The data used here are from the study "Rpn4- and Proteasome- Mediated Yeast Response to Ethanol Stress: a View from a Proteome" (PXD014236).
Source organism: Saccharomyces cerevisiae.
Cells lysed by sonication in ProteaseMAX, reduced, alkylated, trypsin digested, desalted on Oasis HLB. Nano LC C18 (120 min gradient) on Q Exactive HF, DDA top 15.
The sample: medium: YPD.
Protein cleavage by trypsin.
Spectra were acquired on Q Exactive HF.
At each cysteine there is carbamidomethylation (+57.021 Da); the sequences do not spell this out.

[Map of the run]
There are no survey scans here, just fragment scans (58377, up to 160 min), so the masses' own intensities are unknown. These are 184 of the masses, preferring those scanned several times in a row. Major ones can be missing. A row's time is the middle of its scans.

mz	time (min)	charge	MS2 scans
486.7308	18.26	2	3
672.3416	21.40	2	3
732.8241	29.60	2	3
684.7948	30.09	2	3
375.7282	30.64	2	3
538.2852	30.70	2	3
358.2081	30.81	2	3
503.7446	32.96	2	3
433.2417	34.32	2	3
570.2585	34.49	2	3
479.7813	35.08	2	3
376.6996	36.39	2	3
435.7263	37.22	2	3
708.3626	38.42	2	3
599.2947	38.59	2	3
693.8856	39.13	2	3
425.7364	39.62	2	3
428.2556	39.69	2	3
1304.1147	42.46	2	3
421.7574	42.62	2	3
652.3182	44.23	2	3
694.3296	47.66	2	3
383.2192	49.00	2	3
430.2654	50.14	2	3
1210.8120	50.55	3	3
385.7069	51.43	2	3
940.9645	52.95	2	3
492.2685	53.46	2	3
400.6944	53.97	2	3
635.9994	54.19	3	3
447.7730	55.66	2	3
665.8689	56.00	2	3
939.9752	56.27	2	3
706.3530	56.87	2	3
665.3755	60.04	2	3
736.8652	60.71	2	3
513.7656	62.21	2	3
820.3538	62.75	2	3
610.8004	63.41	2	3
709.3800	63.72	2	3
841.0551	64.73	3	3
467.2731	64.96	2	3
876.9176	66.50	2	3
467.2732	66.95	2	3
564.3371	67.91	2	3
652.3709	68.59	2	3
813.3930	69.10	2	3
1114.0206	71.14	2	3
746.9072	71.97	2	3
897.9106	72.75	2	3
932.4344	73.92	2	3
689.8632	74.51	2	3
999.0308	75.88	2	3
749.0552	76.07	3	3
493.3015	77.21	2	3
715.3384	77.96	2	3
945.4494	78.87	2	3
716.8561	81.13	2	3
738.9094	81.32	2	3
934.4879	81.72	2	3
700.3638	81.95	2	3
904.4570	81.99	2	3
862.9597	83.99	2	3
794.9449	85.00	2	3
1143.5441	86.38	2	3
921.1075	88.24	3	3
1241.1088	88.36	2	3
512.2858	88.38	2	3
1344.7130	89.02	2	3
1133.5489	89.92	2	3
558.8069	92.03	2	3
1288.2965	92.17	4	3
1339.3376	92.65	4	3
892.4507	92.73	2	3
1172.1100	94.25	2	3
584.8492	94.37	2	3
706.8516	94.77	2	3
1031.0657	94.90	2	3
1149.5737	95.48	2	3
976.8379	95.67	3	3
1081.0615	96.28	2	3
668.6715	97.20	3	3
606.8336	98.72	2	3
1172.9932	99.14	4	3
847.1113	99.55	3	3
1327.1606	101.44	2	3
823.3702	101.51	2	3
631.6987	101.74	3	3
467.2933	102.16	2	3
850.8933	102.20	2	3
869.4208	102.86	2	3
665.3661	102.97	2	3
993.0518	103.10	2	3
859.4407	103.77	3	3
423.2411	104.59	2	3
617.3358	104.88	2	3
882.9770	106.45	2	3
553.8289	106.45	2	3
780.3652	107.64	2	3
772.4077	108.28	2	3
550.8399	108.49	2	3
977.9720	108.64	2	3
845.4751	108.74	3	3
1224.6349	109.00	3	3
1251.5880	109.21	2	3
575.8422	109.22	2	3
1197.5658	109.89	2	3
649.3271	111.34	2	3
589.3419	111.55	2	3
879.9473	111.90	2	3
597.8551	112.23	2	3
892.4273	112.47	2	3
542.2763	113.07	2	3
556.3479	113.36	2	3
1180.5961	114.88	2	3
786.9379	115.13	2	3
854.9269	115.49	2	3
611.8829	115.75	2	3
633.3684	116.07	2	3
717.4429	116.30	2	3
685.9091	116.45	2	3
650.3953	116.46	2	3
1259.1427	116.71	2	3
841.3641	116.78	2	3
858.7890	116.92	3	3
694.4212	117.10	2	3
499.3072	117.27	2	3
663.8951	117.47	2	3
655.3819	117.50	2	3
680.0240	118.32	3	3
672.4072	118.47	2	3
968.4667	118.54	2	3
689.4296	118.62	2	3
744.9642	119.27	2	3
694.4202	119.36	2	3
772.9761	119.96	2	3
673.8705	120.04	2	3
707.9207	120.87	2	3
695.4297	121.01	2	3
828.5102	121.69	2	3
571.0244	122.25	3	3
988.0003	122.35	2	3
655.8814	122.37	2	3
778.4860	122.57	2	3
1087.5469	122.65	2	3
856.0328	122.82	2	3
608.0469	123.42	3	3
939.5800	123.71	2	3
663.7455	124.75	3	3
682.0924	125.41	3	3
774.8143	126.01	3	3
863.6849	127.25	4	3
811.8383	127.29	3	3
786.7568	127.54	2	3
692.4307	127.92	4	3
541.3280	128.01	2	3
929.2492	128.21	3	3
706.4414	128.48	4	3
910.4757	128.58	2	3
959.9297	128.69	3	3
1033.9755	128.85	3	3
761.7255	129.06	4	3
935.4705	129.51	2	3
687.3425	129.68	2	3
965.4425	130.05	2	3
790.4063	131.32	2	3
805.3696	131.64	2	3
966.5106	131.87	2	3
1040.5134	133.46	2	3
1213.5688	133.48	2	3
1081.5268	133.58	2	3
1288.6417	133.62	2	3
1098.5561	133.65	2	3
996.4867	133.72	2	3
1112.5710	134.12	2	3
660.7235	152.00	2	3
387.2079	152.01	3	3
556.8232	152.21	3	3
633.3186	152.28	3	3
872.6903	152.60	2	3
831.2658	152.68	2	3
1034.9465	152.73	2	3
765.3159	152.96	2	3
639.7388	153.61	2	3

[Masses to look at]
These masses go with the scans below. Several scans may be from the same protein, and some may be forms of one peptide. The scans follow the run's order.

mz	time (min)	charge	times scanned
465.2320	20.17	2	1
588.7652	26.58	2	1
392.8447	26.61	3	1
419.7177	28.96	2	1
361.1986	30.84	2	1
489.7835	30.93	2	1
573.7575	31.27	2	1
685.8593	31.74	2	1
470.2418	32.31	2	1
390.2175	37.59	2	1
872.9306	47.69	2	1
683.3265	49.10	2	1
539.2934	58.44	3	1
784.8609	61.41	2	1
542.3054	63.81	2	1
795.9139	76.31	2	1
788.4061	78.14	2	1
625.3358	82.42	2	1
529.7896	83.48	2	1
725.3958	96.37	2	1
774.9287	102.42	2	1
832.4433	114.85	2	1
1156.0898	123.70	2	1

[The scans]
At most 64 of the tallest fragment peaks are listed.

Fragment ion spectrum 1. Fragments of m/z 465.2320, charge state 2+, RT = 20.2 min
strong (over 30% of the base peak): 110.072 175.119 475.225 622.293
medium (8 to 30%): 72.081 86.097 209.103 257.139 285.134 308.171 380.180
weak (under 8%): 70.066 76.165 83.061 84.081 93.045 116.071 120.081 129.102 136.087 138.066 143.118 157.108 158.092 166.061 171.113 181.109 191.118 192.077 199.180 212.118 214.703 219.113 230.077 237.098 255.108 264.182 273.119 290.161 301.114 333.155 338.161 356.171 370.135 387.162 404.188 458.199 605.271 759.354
Match: VAHFANDR - 99%
From: Heat shock protein SSA1 (SSA1, P10591) (or a close relative)
What each peak is:
immonium H	110.072
y5	622.293
y1	175.119
y4	475.225
internal-AH	209.103
immonium V	72.081
internal-HF-CO	257.139
y6 2+	380.180
internal-HF	285.134
b3	308.171
a2	143.118
internal-AH-CO	181.109
immonium F	120.081
b3-H2O	290.161
y1-NH3	158.092
y2-NH3	273.119
y3-NH3	387.162
y6	759.354
y3	404.188
internal-FA	219.113
internal-AHF	356.171
y5-NH3	605.271
internal-FA-CO	191.118
y4-NH3	458.199
y1-H2O	157.108
internal-FAN	333.155
internal-ND	230.077
internal-AND	301.114
b2	171.113

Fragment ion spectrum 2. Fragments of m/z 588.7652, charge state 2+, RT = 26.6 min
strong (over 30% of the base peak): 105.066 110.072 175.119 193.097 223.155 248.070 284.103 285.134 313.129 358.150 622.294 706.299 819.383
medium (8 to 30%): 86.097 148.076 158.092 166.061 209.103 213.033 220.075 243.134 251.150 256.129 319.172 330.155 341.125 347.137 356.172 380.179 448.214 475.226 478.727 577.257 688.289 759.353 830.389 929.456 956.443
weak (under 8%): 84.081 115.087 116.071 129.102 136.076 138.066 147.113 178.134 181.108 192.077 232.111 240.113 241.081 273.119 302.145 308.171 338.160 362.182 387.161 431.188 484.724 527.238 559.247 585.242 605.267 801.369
Against scan 1, the neutral mass is about 247.07 Da heavier. Recurring here: scan 1's y1, y4, y5, y6 and y6 2+.
Match: SCVAHFANDR - 99%
From: Heat shock protein SSA1 (SSA1, P10591) (or a close relative)
What each peak is:
immonium H	110.072
b2	248.070
y5	622.294
y1	175.119
y6	759.353
y7	830.389
y4	475.226
y1-NH3	158.092
b3	347.137
y6 2+	380.179
a2	220.075
internal-AHF	356.172
y8	929.456
y5-NH3	605.267
internal-VAH	308.171
y2-NH3	273.119
y3-NH3	387.161

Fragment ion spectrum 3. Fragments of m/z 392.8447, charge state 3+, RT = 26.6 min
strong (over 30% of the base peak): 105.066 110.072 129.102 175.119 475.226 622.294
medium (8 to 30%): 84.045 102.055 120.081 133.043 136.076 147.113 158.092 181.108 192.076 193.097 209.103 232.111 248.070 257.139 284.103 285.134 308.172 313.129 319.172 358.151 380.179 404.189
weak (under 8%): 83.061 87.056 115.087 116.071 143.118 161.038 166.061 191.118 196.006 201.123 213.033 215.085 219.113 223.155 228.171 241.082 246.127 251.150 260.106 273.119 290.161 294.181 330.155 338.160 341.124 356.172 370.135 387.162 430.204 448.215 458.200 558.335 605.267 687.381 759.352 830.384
The same neutral mass as scan 2, at another charge and at about the same time. Shared peaks include that scan's b2, y1, y4, y5, y6, y6 2+ and y7.
Match: SCVAHFANDR - 99%
From: Heat shock protein SSA1 (SSA1, P10591) (or a close relative)
What each peak is:
immonium H	110.072
y5	622.294
y1	175.119
y4	475.226
internal-AH	209.103
immonium F	120.081
internal-CV-CO	232.111
internal-HF	285.134
y6 2+	380.179
internal-AH-CO	181.108
y1-NH3	158.092
internal-HF-CO	257.139
immonium C(cam)	133.043
b2	248.070
y3	404.189
internal-VAH	308.172
internal-AHF	356.172
y6	759.352
y7	830.384
y2-NH3	273.119
internal-CV	260.106
immonium N	87.056
y5-NH3	605.267
internal-FA-CO	191.118
y4-NH3	458.200
internal-FA	219.113

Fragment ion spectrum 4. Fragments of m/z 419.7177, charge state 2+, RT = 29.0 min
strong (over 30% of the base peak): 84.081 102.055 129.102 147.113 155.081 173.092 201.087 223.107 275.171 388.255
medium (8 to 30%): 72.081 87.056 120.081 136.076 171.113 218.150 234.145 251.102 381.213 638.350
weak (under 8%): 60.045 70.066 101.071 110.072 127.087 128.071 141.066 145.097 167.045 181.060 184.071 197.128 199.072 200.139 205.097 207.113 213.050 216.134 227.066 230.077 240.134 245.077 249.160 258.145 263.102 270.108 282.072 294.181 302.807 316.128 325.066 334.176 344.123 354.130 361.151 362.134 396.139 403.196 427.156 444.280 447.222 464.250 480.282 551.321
Match: AESYLGAK - 99%
From: Heat shock protein SSA1 (SSA1, P10591) (or a close relative)
What each peak is:
a2	173.092
immonium E	102.055
y3	275.171
y1	147.113
y1-H2O	129.102
y4	388.255
immonium K-NH3	84.081
b2	201.087
immonium Y	136.076
y2	218.150
y6	638.350
y2-H2O	200.139
internal-YLG	334.176
y5	551.321
immonium S	60.045
b3-H2O	270.108
y3-NH3	258.145

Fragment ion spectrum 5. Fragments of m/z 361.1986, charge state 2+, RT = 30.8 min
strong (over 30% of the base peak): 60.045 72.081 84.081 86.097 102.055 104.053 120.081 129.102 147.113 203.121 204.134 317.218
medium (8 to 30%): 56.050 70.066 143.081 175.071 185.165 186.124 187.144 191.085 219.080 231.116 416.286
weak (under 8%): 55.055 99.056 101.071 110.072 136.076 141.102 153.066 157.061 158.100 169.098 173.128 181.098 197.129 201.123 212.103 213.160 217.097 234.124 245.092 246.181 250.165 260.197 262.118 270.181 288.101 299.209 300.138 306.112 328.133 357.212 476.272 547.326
Match: SSMVLGK - 98%
From: Heat shock protein SSA1 (SSA1, P10591) (or a close relative)
What each peak is:
y2	204.134
y3	317.218
immonium M	104.053
y1	147.113
a1	60.045
y1-H2O	129.102
immonium V	72.081
immonium L/I	86.097
immonium K-NH3	84.081
internal-MV-CO	203.121
internal-MV	231.116
y2-H2O	186.124
internal-SM	219.080
b2	175.071
y4	416.286
internal-SM-CO	191.085
internal-VL-CO	185.165
b3-H2O	288.101
internal-VL	213.160
b2-H2O	157.061
y5	547.326
internal-VLG	270.181
y3-H2O	299.209
b3	306.112

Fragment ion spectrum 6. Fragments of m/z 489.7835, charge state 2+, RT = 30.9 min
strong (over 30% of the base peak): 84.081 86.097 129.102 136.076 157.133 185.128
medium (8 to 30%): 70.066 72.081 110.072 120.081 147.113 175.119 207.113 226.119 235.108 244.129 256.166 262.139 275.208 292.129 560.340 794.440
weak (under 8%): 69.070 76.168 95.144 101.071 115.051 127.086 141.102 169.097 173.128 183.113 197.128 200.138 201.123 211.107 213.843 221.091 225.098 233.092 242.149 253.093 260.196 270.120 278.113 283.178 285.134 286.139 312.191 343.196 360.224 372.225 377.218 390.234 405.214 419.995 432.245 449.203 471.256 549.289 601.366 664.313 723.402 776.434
Match: AIAYGLDKK - 99%
From: Heat shock protein SSA1 (SSA1, P10591) (or a close relative)
What each peak is:
a2	157.133
immonium L/I	86.097
immonium Y	136.076
y1-H2O	129.102
b2	185.128
immonium K-NH3	84.081
y1	147.113
y2	275.208
y5	560.340
internal-AY-CO	207.113
internal-DK	244.129
internal-AYG	292.129
y7	794.440
internal-AY	235.108
b3	256.166
y6	723.402
internal-GLD	286.139
y3	390.234
internal-YGLD	449.203
internal-YG	221.091
internal-IAYG	405.214
y3-H2O	372.225
y7-H2O	776.434

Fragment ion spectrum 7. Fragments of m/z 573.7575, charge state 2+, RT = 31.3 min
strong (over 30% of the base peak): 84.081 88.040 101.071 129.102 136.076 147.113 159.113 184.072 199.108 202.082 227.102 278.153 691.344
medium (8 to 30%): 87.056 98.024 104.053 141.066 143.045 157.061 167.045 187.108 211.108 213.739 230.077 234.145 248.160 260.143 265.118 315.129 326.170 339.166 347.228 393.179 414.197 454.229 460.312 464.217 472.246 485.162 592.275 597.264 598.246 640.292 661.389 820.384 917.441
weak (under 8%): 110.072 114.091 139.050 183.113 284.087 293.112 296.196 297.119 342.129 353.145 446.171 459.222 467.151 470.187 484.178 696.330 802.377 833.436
Match: NDPEVQADMK - 99%
From: Heat shock protein SSA1 (SSA1, P10591)
What each peak is:
y2	278.153
y1	147.113
y1-H2O	129.102
a2	202.082
immonium Q	101.071
immonium D	88.040
immonium K-NH3	84.081
y6	691.344
y4	464.217
internal-PEV	326.170
a1	87.056
b2	230.077
internal-QAD	315.129
internal-PEVQAD	640.292
y3	393.179
y5	592.275
y7	820.384
immonium M	104.053
internal-VQAD	414.197
internal-PEVQ	454.229
y8	917.441
y2-H2O	260.143
y8 2+	459.222
internal-DPE	342.129
internal-QADM	446.171
y7-H2O	802.377

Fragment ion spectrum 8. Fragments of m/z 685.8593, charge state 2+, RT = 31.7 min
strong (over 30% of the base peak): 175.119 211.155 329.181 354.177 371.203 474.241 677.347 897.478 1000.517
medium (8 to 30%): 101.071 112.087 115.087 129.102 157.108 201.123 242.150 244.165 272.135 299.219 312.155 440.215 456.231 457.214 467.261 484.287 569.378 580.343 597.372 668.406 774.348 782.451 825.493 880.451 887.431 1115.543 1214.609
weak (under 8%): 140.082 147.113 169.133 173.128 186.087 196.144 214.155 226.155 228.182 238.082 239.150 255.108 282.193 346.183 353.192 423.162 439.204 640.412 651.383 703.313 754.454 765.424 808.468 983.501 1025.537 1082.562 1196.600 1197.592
Match: RVDIIANDQGNR - 99%
From: Heat shock protein SSA1 (SSA1, P10591) (or a close relative)
What each peak is:
y4	474.241
b3	371.203
b8	897.478
prec-NH3 2+	677.347
y9	1000.517
y1	175.119
b3-NH3	354.177
b8-NH3	880.451
y4-NH3	457.214
b5	597.372
b4	484.287
y8	887.431
immonium R-NH3	112.087
y7	774.348
b6	668.406
y10	1115.543
y1-H2O	157.108
y4-H2O	456.231
b7	782.451
b4-NH3	467.261
y11	1214.609
immonium Q	101.071
y2-NH3	272.135
a5	569.378
b5-NH3	580.343
y3	346.183
b7-NH3	765.424
y6	703.313
b9	1025.537
a2	228.182
y11-NH3	1197.592
b2-NH3	239.150
internal-AN	186.087
b11	1196.600
b6-NH3	651.383
a6	640.412
a7	754.454
b10	1082.562
b3-H2O	353.192

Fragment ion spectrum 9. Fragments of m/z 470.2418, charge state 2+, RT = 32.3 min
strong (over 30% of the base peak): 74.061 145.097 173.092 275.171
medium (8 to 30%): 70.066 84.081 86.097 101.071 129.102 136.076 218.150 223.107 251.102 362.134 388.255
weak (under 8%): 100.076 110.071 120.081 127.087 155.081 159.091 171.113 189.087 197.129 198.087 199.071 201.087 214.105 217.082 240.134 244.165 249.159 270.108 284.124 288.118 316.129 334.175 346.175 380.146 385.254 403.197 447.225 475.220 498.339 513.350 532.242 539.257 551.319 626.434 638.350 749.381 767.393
Compared with scan 4, this peptide measures about 101.05 Da heavier. Recurring here: that scan's y2, y3, y4, y5 and y6.
Match: TAESYLGAK - 99%
From: Heat shock protein SSA1 (SSA1, P10591) (or a close relative)
What each peak is:
a2	145.097
a1	74.061
b2	173.092
y3	275.171
immonium Y	136.076
immonium L/I	86.097
y1-H2O	129.102
y4	388.255
immonium K-NH3	84.081
internal-ESY-H2O	362.134
y2	218.150
internal-SY-CO	223.107
internal-SY	251.102
y6	638.350
internal-AE	201.087
internal-LG	171.113
internal-ES-H2O	199.071
y5	551.319
b2-H2O	155.081
y7	767.393
internal-ES	217.082
internal-ESY	380.146
internal-YLG	334.175
internal-AES	288.118
y7-H2O	749.381
internal-AES-H2O	270.108
internal-ES-CO	189.087
b3-H2O	284.124

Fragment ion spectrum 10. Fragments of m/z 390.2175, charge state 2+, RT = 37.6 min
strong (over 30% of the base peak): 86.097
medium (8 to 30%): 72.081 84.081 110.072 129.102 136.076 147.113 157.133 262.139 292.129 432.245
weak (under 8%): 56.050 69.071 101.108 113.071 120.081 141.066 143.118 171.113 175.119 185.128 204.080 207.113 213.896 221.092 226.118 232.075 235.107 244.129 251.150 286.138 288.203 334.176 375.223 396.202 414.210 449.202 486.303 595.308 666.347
Match: IAYGLDK - 70%; or LAYGLDK - 30%
From: Heat shock protein SSA1 (SSA1, P10591) (or a close relative)
What each peak is for the first candidate:
immonium L/I	86.097
immonium Y	136.076
y2	262.139
a2	157.133
y1	147.113
y1-H2O	129.102
immonium K-NH3	84.081
internal-AYG	292.129
y4	432.245
internal-AY-CO	207.113
internal-YG	221.092
internal-AY	235.107
b2	185.128
internal-GL-CO	143.118
y2-H2O	244.129
y3	375.223
internal-GL	171.113
internal-GLD	286.138
y5	595.308
internal-YGLD	449.202
internal-YGL	334.176
y6	666.347
immonium K	101.108

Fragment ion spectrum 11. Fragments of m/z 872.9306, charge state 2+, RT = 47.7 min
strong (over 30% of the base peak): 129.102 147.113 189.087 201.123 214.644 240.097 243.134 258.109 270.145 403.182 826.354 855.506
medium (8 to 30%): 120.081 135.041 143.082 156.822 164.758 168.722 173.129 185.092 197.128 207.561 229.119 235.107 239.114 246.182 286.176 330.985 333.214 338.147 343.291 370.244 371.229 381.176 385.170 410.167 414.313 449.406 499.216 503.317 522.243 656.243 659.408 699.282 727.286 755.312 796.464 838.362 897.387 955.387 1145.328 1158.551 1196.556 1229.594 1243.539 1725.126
Match: STVDLASCDHGVVASVK - 99%
From: H/ACA ribonucleoprotein complex subunit CBF5 (CBF5, P33322)
What each peak is:
b2	189.087
y1-H2O	129.102
b3-H2O	270.145
y1	147.113
b4	403.182
y12	1229.594
y8	796.464
y7	659.408
b4-H2O	385.170
y5	503.317
y11	1158.551
y3	333.214
y2	246.182

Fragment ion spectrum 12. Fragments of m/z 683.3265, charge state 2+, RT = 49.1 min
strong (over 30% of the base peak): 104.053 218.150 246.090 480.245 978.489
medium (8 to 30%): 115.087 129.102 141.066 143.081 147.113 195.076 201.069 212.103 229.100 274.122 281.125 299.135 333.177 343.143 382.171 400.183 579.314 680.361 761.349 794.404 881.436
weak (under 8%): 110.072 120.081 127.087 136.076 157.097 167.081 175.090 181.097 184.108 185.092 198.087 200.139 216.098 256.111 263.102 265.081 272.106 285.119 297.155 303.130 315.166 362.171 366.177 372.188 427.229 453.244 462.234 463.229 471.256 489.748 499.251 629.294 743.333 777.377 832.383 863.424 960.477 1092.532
Match: AAMNPSNTVFDAK - 99%
From: Heat shock protein SSA1 (SSA1, P10591)
What each peak is:
immonium M	104.053
y2	218.150
y4	480.245
y9	978.489
internal-MN	246.090
internal-PSNT	400.183
y1-H2O	129.102
y8	881.436
b2	143.081
y3	333.177
internal-NP	212.103
y1	147.113
a2	115.087
internal-NPS	299.135
y5	579.314
y7	794.404
b3	274.122
internal-NPS-H2O	281.125
y6	680.361
internal-MNP	343.143
internal-PS	185.092
internal-PS-CO	157.097
internal-PSNTV	499.251
y3-H2O	315.166
immonium F	120.081
y2-H2O	200.139
y9-H2O	960.477
internal-PS-H2O	167.081
internal-SNT	303.130
internal-FD	263.102
internal-NT-H2O	198.087
internal-NT	216.098
y9 2+	489.748
internal-SNT-H2O	285.119
y8-H2O	863.424
y7-NH3	777.377
b3-H2O	256.111
internal-NP-CO	184.108
y4-H2O	462.234
internal-VFD	362.171
y10	1092.532

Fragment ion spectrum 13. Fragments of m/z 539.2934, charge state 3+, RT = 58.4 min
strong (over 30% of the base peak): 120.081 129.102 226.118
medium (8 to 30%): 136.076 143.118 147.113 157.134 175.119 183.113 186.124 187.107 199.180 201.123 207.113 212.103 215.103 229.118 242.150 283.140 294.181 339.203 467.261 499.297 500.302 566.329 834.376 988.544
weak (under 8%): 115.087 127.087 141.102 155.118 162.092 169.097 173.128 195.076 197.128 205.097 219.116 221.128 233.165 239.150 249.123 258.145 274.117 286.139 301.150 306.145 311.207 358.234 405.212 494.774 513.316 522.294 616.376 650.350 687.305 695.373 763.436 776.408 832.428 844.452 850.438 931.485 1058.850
Match: IDVDGKPQIQVEFK - 99%
From: Heat shock protein SSA1 (SSA1, P10591) (or a close relative)
What each peak is:
y1-H2O	129.102
immonium F	120.081
a2	201.123
y1	147.113
b2	229.118
internal-PQIQ	467.261
y8	988.544
y2	294.181
internal-PQI	339.203
internal-PQIQV	566.329
y4	522.294
internal-DGK	301.150
y3-H2O	405.212
y5	650.350
y6	763.436
internal-PQIQVE	695.373
y8 2+	494.774

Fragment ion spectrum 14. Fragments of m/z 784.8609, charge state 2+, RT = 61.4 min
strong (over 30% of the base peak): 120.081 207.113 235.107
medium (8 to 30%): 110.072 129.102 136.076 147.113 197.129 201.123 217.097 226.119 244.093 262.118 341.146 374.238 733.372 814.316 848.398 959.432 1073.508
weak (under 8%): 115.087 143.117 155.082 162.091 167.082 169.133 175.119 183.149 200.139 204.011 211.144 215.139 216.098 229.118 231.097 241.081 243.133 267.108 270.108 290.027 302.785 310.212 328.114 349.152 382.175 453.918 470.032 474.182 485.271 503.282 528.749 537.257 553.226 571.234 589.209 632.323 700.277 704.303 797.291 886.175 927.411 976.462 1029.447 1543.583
Match: SFFNPQDTEENIK - 99%
From: Exosome complex component RRP45 (RRP45, Q05636)
What each peak is:
immonium F	120.081
a2	207.113
b2	235.107
y9	1073.508
internal-PQ	226.119
y7	848.398
y1-H2O	129.102
y1	147.113
b2-H2O	217.097
internal-PQD	341.146
internal-FN	262.118
y8-NH3	959.432
y3	374.238
internal-QD	244.093
y6	733.372
internal-TE	231.097
internal-PQDTEE	700.277
y9 2+	537.257
b3	382.175
internal-PQDTE	571.234
internal-QD-CO	216.098
y5	632.323
y4	503.282
y4-H2O	485.271
internal-QDTE	474.182
y8	976.462
b6-NH3	704.303
y9-NH3 2+	528.749

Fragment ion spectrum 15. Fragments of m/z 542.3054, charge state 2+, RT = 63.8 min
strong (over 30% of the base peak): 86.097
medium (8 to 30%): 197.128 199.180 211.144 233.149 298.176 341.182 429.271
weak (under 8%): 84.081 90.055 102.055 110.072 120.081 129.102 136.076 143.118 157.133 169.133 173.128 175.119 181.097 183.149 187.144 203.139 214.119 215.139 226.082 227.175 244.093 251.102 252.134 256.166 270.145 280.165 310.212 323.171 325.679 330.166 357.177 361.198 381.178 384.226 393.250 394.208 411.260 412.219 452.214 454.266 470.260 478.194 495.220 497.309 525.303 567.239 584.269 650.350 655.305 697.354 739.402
Match: IINEPTAAAIA - 65%; or anything else - 35%
From: Heat shock protein SSA1 (SSA1, P10591) (or a close relative), if the peptide is right
What each peak is:
immonium L/I	86.097
a2	199.180
internal-PTAA	341.182
internal-PTAAA	412.219
y2	203.139
internal-PTA	270.145
internal-PTA-H2O	252.134
internal-NE	244.093
b2	227.175
b4	470.260
b6-H2O	650.350
internal-PTAAAI	525.303
b7	739.402
internal-INE	357.177
internal-NE-H2O	226.082
y1	90.055
internal-AAA	214.119
y3-H2O	256.166
immonium E	102.055

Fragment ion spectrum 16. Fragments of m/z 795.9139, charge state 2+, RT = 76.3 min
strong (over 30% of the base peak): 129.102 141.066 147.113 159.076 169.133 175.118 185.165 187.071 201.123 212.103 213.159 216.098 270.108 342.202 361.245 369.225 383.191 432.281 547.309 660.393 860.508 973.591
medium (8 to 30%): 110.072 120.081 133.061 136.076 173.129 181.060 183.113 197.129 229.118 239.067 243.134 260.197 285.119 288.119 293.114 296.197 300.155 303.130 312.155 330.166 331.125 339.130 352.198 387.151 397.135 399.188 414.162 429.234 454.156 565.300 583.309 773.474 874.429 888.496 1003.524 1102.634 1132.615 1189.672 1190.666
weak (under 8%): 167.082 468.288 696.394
Match: GETNSEISIIDATLK - 99%
From: Exosome complex component RRP45 (RRP45, Q05636)
What each peak is:
y8	860.508
b2	187.071
a2	159.076
y4	432.281
y6	660.393
y1-H2O	129.102
y5	547.309
y1	147.113
y3	361.245
y9	973.591
b3-H2O	270.108
internal-IID	342.202
b3	288.119
y2	260.197
internal-NSE	331.125
y7	773.474
internal-SEI-H2O	312.155
internal-TNS	303.130
y11 13C	1190.666
internal-IDA	300.155
internal-SIID	429.234
y10	1102.634
internal-TNS-H2O	285.119
internal-SEI	330.166
y11	1189.672

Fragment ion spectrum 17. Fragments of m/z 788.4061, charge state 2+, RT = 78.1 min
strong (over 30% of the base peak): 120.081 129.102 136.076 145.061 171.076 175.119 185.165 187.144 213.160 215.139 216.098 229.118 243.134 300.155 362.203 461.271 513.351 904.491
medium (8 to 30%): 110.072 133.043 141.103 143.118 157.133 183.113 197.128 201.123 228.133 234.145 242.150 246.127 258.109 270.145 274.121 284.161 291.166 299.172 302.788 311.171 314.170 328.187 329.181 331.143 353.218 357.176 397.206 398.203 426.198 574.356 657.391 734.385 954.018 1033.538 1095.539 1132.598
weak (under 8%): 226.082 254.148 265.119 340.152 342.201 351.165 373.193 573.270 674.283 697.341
Match: SGALDVEGLCIVAGSK - 99%
From: Exosome complex component RRP45 (RRP45, Q05636)
What each peak is:
b3	216.098
b2	145.061
y4	362.203
y5	461.271
y9	904.491
y1-H2O	129.102
internal-ALD	300.155
y7	734.385
y3	291.166
internal-GLC	331.143
internal-GALD	357.176
internal-VAG	228.133
internal-GAL	242.150
b4	329.181
y10	1033.538
b4-H2O	311.171
y2	234.145
y6	574.356
b5-H2O	426.198
y11	1132.598
immonium C(cam)	133.043
internal-LDV	328.187
internal-CIV	373.193

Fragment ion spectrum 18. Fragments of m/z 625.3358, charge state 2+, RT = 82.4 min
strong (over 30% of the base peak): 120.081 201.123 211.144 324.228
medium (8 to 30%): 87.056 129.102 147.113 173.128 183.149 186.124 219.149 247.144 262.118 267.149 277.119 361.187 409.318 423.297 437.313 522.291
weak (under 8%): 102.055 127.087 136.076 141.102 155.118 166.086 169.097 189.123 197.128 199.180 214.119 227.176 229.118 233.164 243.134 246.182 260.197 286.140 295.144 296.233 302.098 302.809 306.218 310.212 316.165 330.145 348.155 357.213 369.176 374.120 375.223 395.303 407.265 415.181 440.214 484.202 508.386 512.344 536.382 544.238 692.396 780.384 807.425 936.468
Match: LSIEDGIFEVK - 98%
From: Heat shock protein SSA1 (SSA1, P10591) (or a close relative)
What each peak is:
immonium F	120.081
b2	201.123
a2	173.128
y1	147.113
y1-H2O	129.102
y4	522.291
y2	246.182
internal-DGI	286.140
y7	807.425
y6	692.396
y8	936.468
y3-H2O	357.213
immonium E	102.055
internal-IEDG	415.181
y3	375.223
internal-EDG	302.098

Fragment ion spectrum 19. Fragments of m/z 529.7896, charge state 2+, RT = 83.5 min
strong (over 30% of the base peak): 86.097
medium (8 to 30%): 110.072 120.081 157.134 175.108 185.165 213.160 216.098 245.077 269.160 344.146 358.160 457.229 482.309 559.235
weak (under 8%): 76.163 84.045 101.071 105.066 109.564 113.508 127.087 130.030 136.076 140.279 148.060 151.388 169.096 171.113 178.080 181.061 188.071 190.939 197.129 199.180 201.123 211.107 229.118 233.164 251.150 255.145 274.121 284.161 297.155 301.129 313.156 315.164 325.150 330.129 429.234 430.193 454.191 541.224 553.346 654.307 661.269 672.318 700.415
Match: SQVDEIVLVG - 99%
From: Heat shock protein SSA1 (SSA1, P10591) (or a close relative)
What each peak is:
immonium L/I	86.097
b2	216.098
y2	175.108
internal-IV-CO	185.165
internal-IV	213.160
internal-DEI	358.160
internal-VDEI	457.229
internal-VDE	344.146
internal-DE	245.077
b5	559.235
b5-H2O	541.224
b6	672.318
immonium Q	101.071
b3	315.164
b4	430.193
b6-H2O	654.307
immonium E-H2O	84.045
b3-H2O	297.155

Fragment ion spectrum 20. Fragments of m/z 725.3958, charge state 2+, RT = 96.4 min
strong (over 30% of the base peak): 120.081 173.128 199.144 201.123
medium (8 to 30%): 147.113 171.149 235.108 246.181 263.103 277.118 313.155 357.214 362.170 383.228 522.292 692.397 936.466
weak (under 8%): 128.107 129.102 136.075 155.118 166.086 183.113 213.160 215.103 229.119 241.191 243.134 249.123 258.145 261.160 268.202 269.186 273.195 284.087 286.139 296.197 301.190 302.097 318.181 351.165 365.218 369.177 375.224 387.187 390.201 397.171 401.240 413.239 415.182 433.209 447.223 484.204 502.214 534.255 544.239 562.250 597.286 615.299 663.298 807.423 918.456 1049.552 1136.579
Compared with scan 18, the neutral mass is about 200.12 Da heavier. Recurring here: that scan's y1, y2, y3, y4, y6, y7 and y8. Shifted by that mass: that scan's b2 to 401.240 (b4 here).
Match: SLLSIEDGIFEVK - 99%
From: Heat shock protein SSA1 (SSA1, P10591) (or a close relative)
What each peak is:
a2	173.128
b2	201.123
immonium F	120.081
internal-FE	277.118
y4	522.292
y2	246.181
y8	936.466
y1	147.113
y6	692.397
y3-H2O	357.214
b4-H2O	383.228
y1-H2O	129.102
y7	807.423
b3-H2O	296.197
internal-DGI	286.139
internal-IEDG	415.182
y10	1136.579
y3	375.224
internal-EDG	302.097
internal-IE	243.134
b2-H2O	183.113
internal-DGIF	433.209
internal-IFE	390.201
internal-GIFE	447.223
b4	401.240
internal-FE-CO	249.123
y8-H2O	918.456
internal-EDG-H2O	284.087
y9	1049.552
internal-IF	261.160
internal-GIF	318.181
internal-EV	229.119

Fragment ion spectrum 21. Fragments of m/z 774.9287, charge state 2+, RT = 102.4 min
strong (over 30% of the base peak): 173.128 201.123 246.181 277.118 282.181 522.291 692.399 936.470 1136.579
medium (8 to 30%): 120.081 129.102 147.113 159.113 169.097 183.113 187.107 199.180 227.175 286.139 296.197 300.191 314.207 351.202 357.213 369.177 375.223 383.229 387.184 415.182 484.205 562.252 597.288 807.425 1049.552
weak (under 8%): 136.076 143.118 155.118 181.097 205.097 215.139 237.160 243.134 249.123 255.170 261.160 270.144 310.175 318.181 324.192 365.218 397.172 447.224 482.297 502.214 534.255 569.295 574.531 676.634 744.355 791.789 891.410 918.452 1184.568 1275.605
Relative to scan 20, this peptide measures about 99.07 Da heavier. The peaks in common include scan 20's y2, y3, y4, y6, y7, y8, y9 and y10. Shifted by that mass: scan 20's b2 to 300.191 (b3 here).
Match: VSLLSIEDGIFEVK - 99%
From: Heat shock protein SSA1 (SSA1, P10591) (or a close relative)
What each peak is:
b3-H2O	282.181
y4	522.291
internal-SL	201.123
y2	246.181
internal-FE	277.118
internal-SL-CO	173.128
y6	692.399
y10	1136.579
y8	936.470
b2	187.107
immonium F	120.081
b2-H2O	169.097
internal-LL-CO	199.180
internal-SLL	314.207
internal-SLL-H2O	296.197
b3	300.191
internal-DGI	286.139
y1	147.113
y7	807.425
internal-LL	227.175
a2	159.113
y1-H2O	129.102
y3-H2O	357.213
y3	375.223
y9	1049.552
internal-SL-H2O	183.113
internal-IEDG	415.182
internal-IE	243.134
internal-GIF	318.181
internal-GIFE	447.224
y8-H2O	918.452
b5-H2O	482.297
internal-IF	261.160
internal-FE-CO	249.123
internal-IE-CO	215.139

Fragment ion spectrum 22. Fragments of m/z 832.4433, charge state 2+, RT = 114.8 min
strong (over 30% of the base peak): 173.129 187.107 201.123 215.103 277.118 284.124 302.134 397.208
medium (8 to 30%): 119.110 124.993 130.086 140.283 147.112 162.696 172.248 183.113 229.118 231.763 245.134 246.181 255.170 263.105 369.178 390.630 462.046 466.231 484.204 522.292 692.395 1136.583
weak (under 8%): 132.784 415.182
Compared with scan 21, the neutral mass is about 115.03 Da heavier. The peaks in common include scan 21's y1, y2, y4, y6 and y10. Moved by the same mass: that scan's b2 to 302.134 (b3 here).
Match: DVSLLSIEDGIFEVK - 99%
From: Heat shock protein SSA1 (SSA1, P10591) (or a close relative)
What each peak is:
b3-H2O	284.124
a2	187.107
internal-SL	201.123
b3	302.134
internal-FE	277.118
b4-H2O	397.208
b2	215.103
internal-SL-CO	173.129
y2	246.181
y4	522.292
y1-NH3	130.086
y6	692.395
y10	1136.583
internal-EV	229.118
y1	147.112
internal-SL-H2O	183.113
internal-IEDG	415.182

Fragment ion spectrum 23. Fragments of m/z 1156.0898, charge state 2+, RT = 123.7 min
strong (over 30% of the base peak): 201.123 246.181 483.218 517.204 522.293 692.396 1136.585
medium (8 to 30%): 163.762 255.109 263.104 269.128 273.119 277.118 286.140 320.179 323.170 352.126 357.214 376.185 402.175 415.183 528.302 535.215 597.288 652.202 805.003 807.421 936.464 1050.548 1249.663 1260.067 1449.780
Compared with scan 22, the neutral mass is about 647.29 Da heavier. Recurring here: that scan's y2, y4, y6 and y10.
Match: DLGGGTFDVSLLSIEDGIFEVK - 90%
From: Heat shock protein SSA1 (SSA1, P10591) (or a close relative)
What each peak is:
y6	692.396
a2	201.123
y4	522.293
y10	1136.585
b6-H2O	483.218
y2	246.181
internal-FE	277.118
y13	1449.780
b3	286.140
y8	936.464
y7	807.421
y3-H2O	357.214
internal-IEDG	415.183
y11	1249.663
internal-FD	263.104
internal-GGGT	273.119
internal-FEV	376.185

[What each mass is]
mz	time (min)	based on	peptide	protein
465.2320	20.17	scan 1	VAHFANDR	SSA1 (or a close relative)
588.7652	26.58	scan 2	SCVAHFANDR	SSA1 (or a close relative)
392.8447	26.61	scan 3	SCVAHFANDR	SSA1 (or a close relative)
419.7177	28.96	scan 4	AESYLGAK	SSA1 (or a close relative)
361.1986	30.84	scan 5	SSMVLGK	SSA1 (or a close relative)
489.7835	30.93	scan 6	AIAYGLDKK	SSA1 (or a close relative)
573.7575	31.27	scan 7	NDPEVQADMK	SSA1
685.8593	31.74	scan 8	RVDIIANDQGNR	SSA1 (or a close relative)
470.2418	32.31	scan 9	TAESYLGAK	SSA1 (or a close relative)
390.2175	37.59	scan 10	IAYGLDK (I or L uncertain)	SSA1 (or a close relative)
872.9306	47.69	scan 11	STVDLASCDHGVVASVK	CBF5
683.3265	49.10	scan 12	AAMNPSNTVFDAK	SSA1
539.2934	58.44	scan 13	IDVDGKPQIQVEFK	SSA1 (or a close relative)
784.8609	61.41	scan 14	SFFNPQDTEENIK	RRP45
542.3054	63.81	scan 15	IINEPTAAAIA (uncertain)	SSA1 (or a close relative), if the peptide is right
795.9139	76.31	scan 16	GETNSEISIIDATLK	RRP45
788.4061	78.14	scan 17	SGALDVEGLCIVAGSK	RRP45
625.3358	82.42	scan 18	LSIEDGIFEVK	SSA1 (or a close relative)
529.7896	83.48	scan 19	SQVDEIVLVG	SSA1 (or a close relative)
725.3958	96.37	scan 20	SLLSIEDGIFEVK	SSA1 (or a close relative)
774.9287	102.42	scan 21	VSLLSIEDGIFEVK	SSA1 (or a close relative)
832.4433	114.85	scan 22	DVSLLSIEDGIFEVK	SSA1 (or a close relative)
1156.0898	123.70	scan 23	DLGGGTFDVSLLSIEDGIFEVK	SSA1 (or a close relative)

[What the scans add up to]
- Scans 1, 2, 3, 4, 5, 6, 7, 8, 9, 10, 12, 13, 18, 19, 20, 21, 22 and 23: 17 peptides of Heat shock protein SSA1 (SSA1, P10591). These scans cover residues 14-34, 57-69, 77-86, 93-106, 118-124, 128-136, 178-186, 196-217 and 326-335 of its 642 residues. 15 of the peptides could also come from a close relative. Scan 15 may belong here too.
- Scans 14, 16 and 17: 3 peptides of Exosome complex component RRP45 (RRP45, Q05636). These scans cover residues 115-130 and 199-226 of its 305 residues.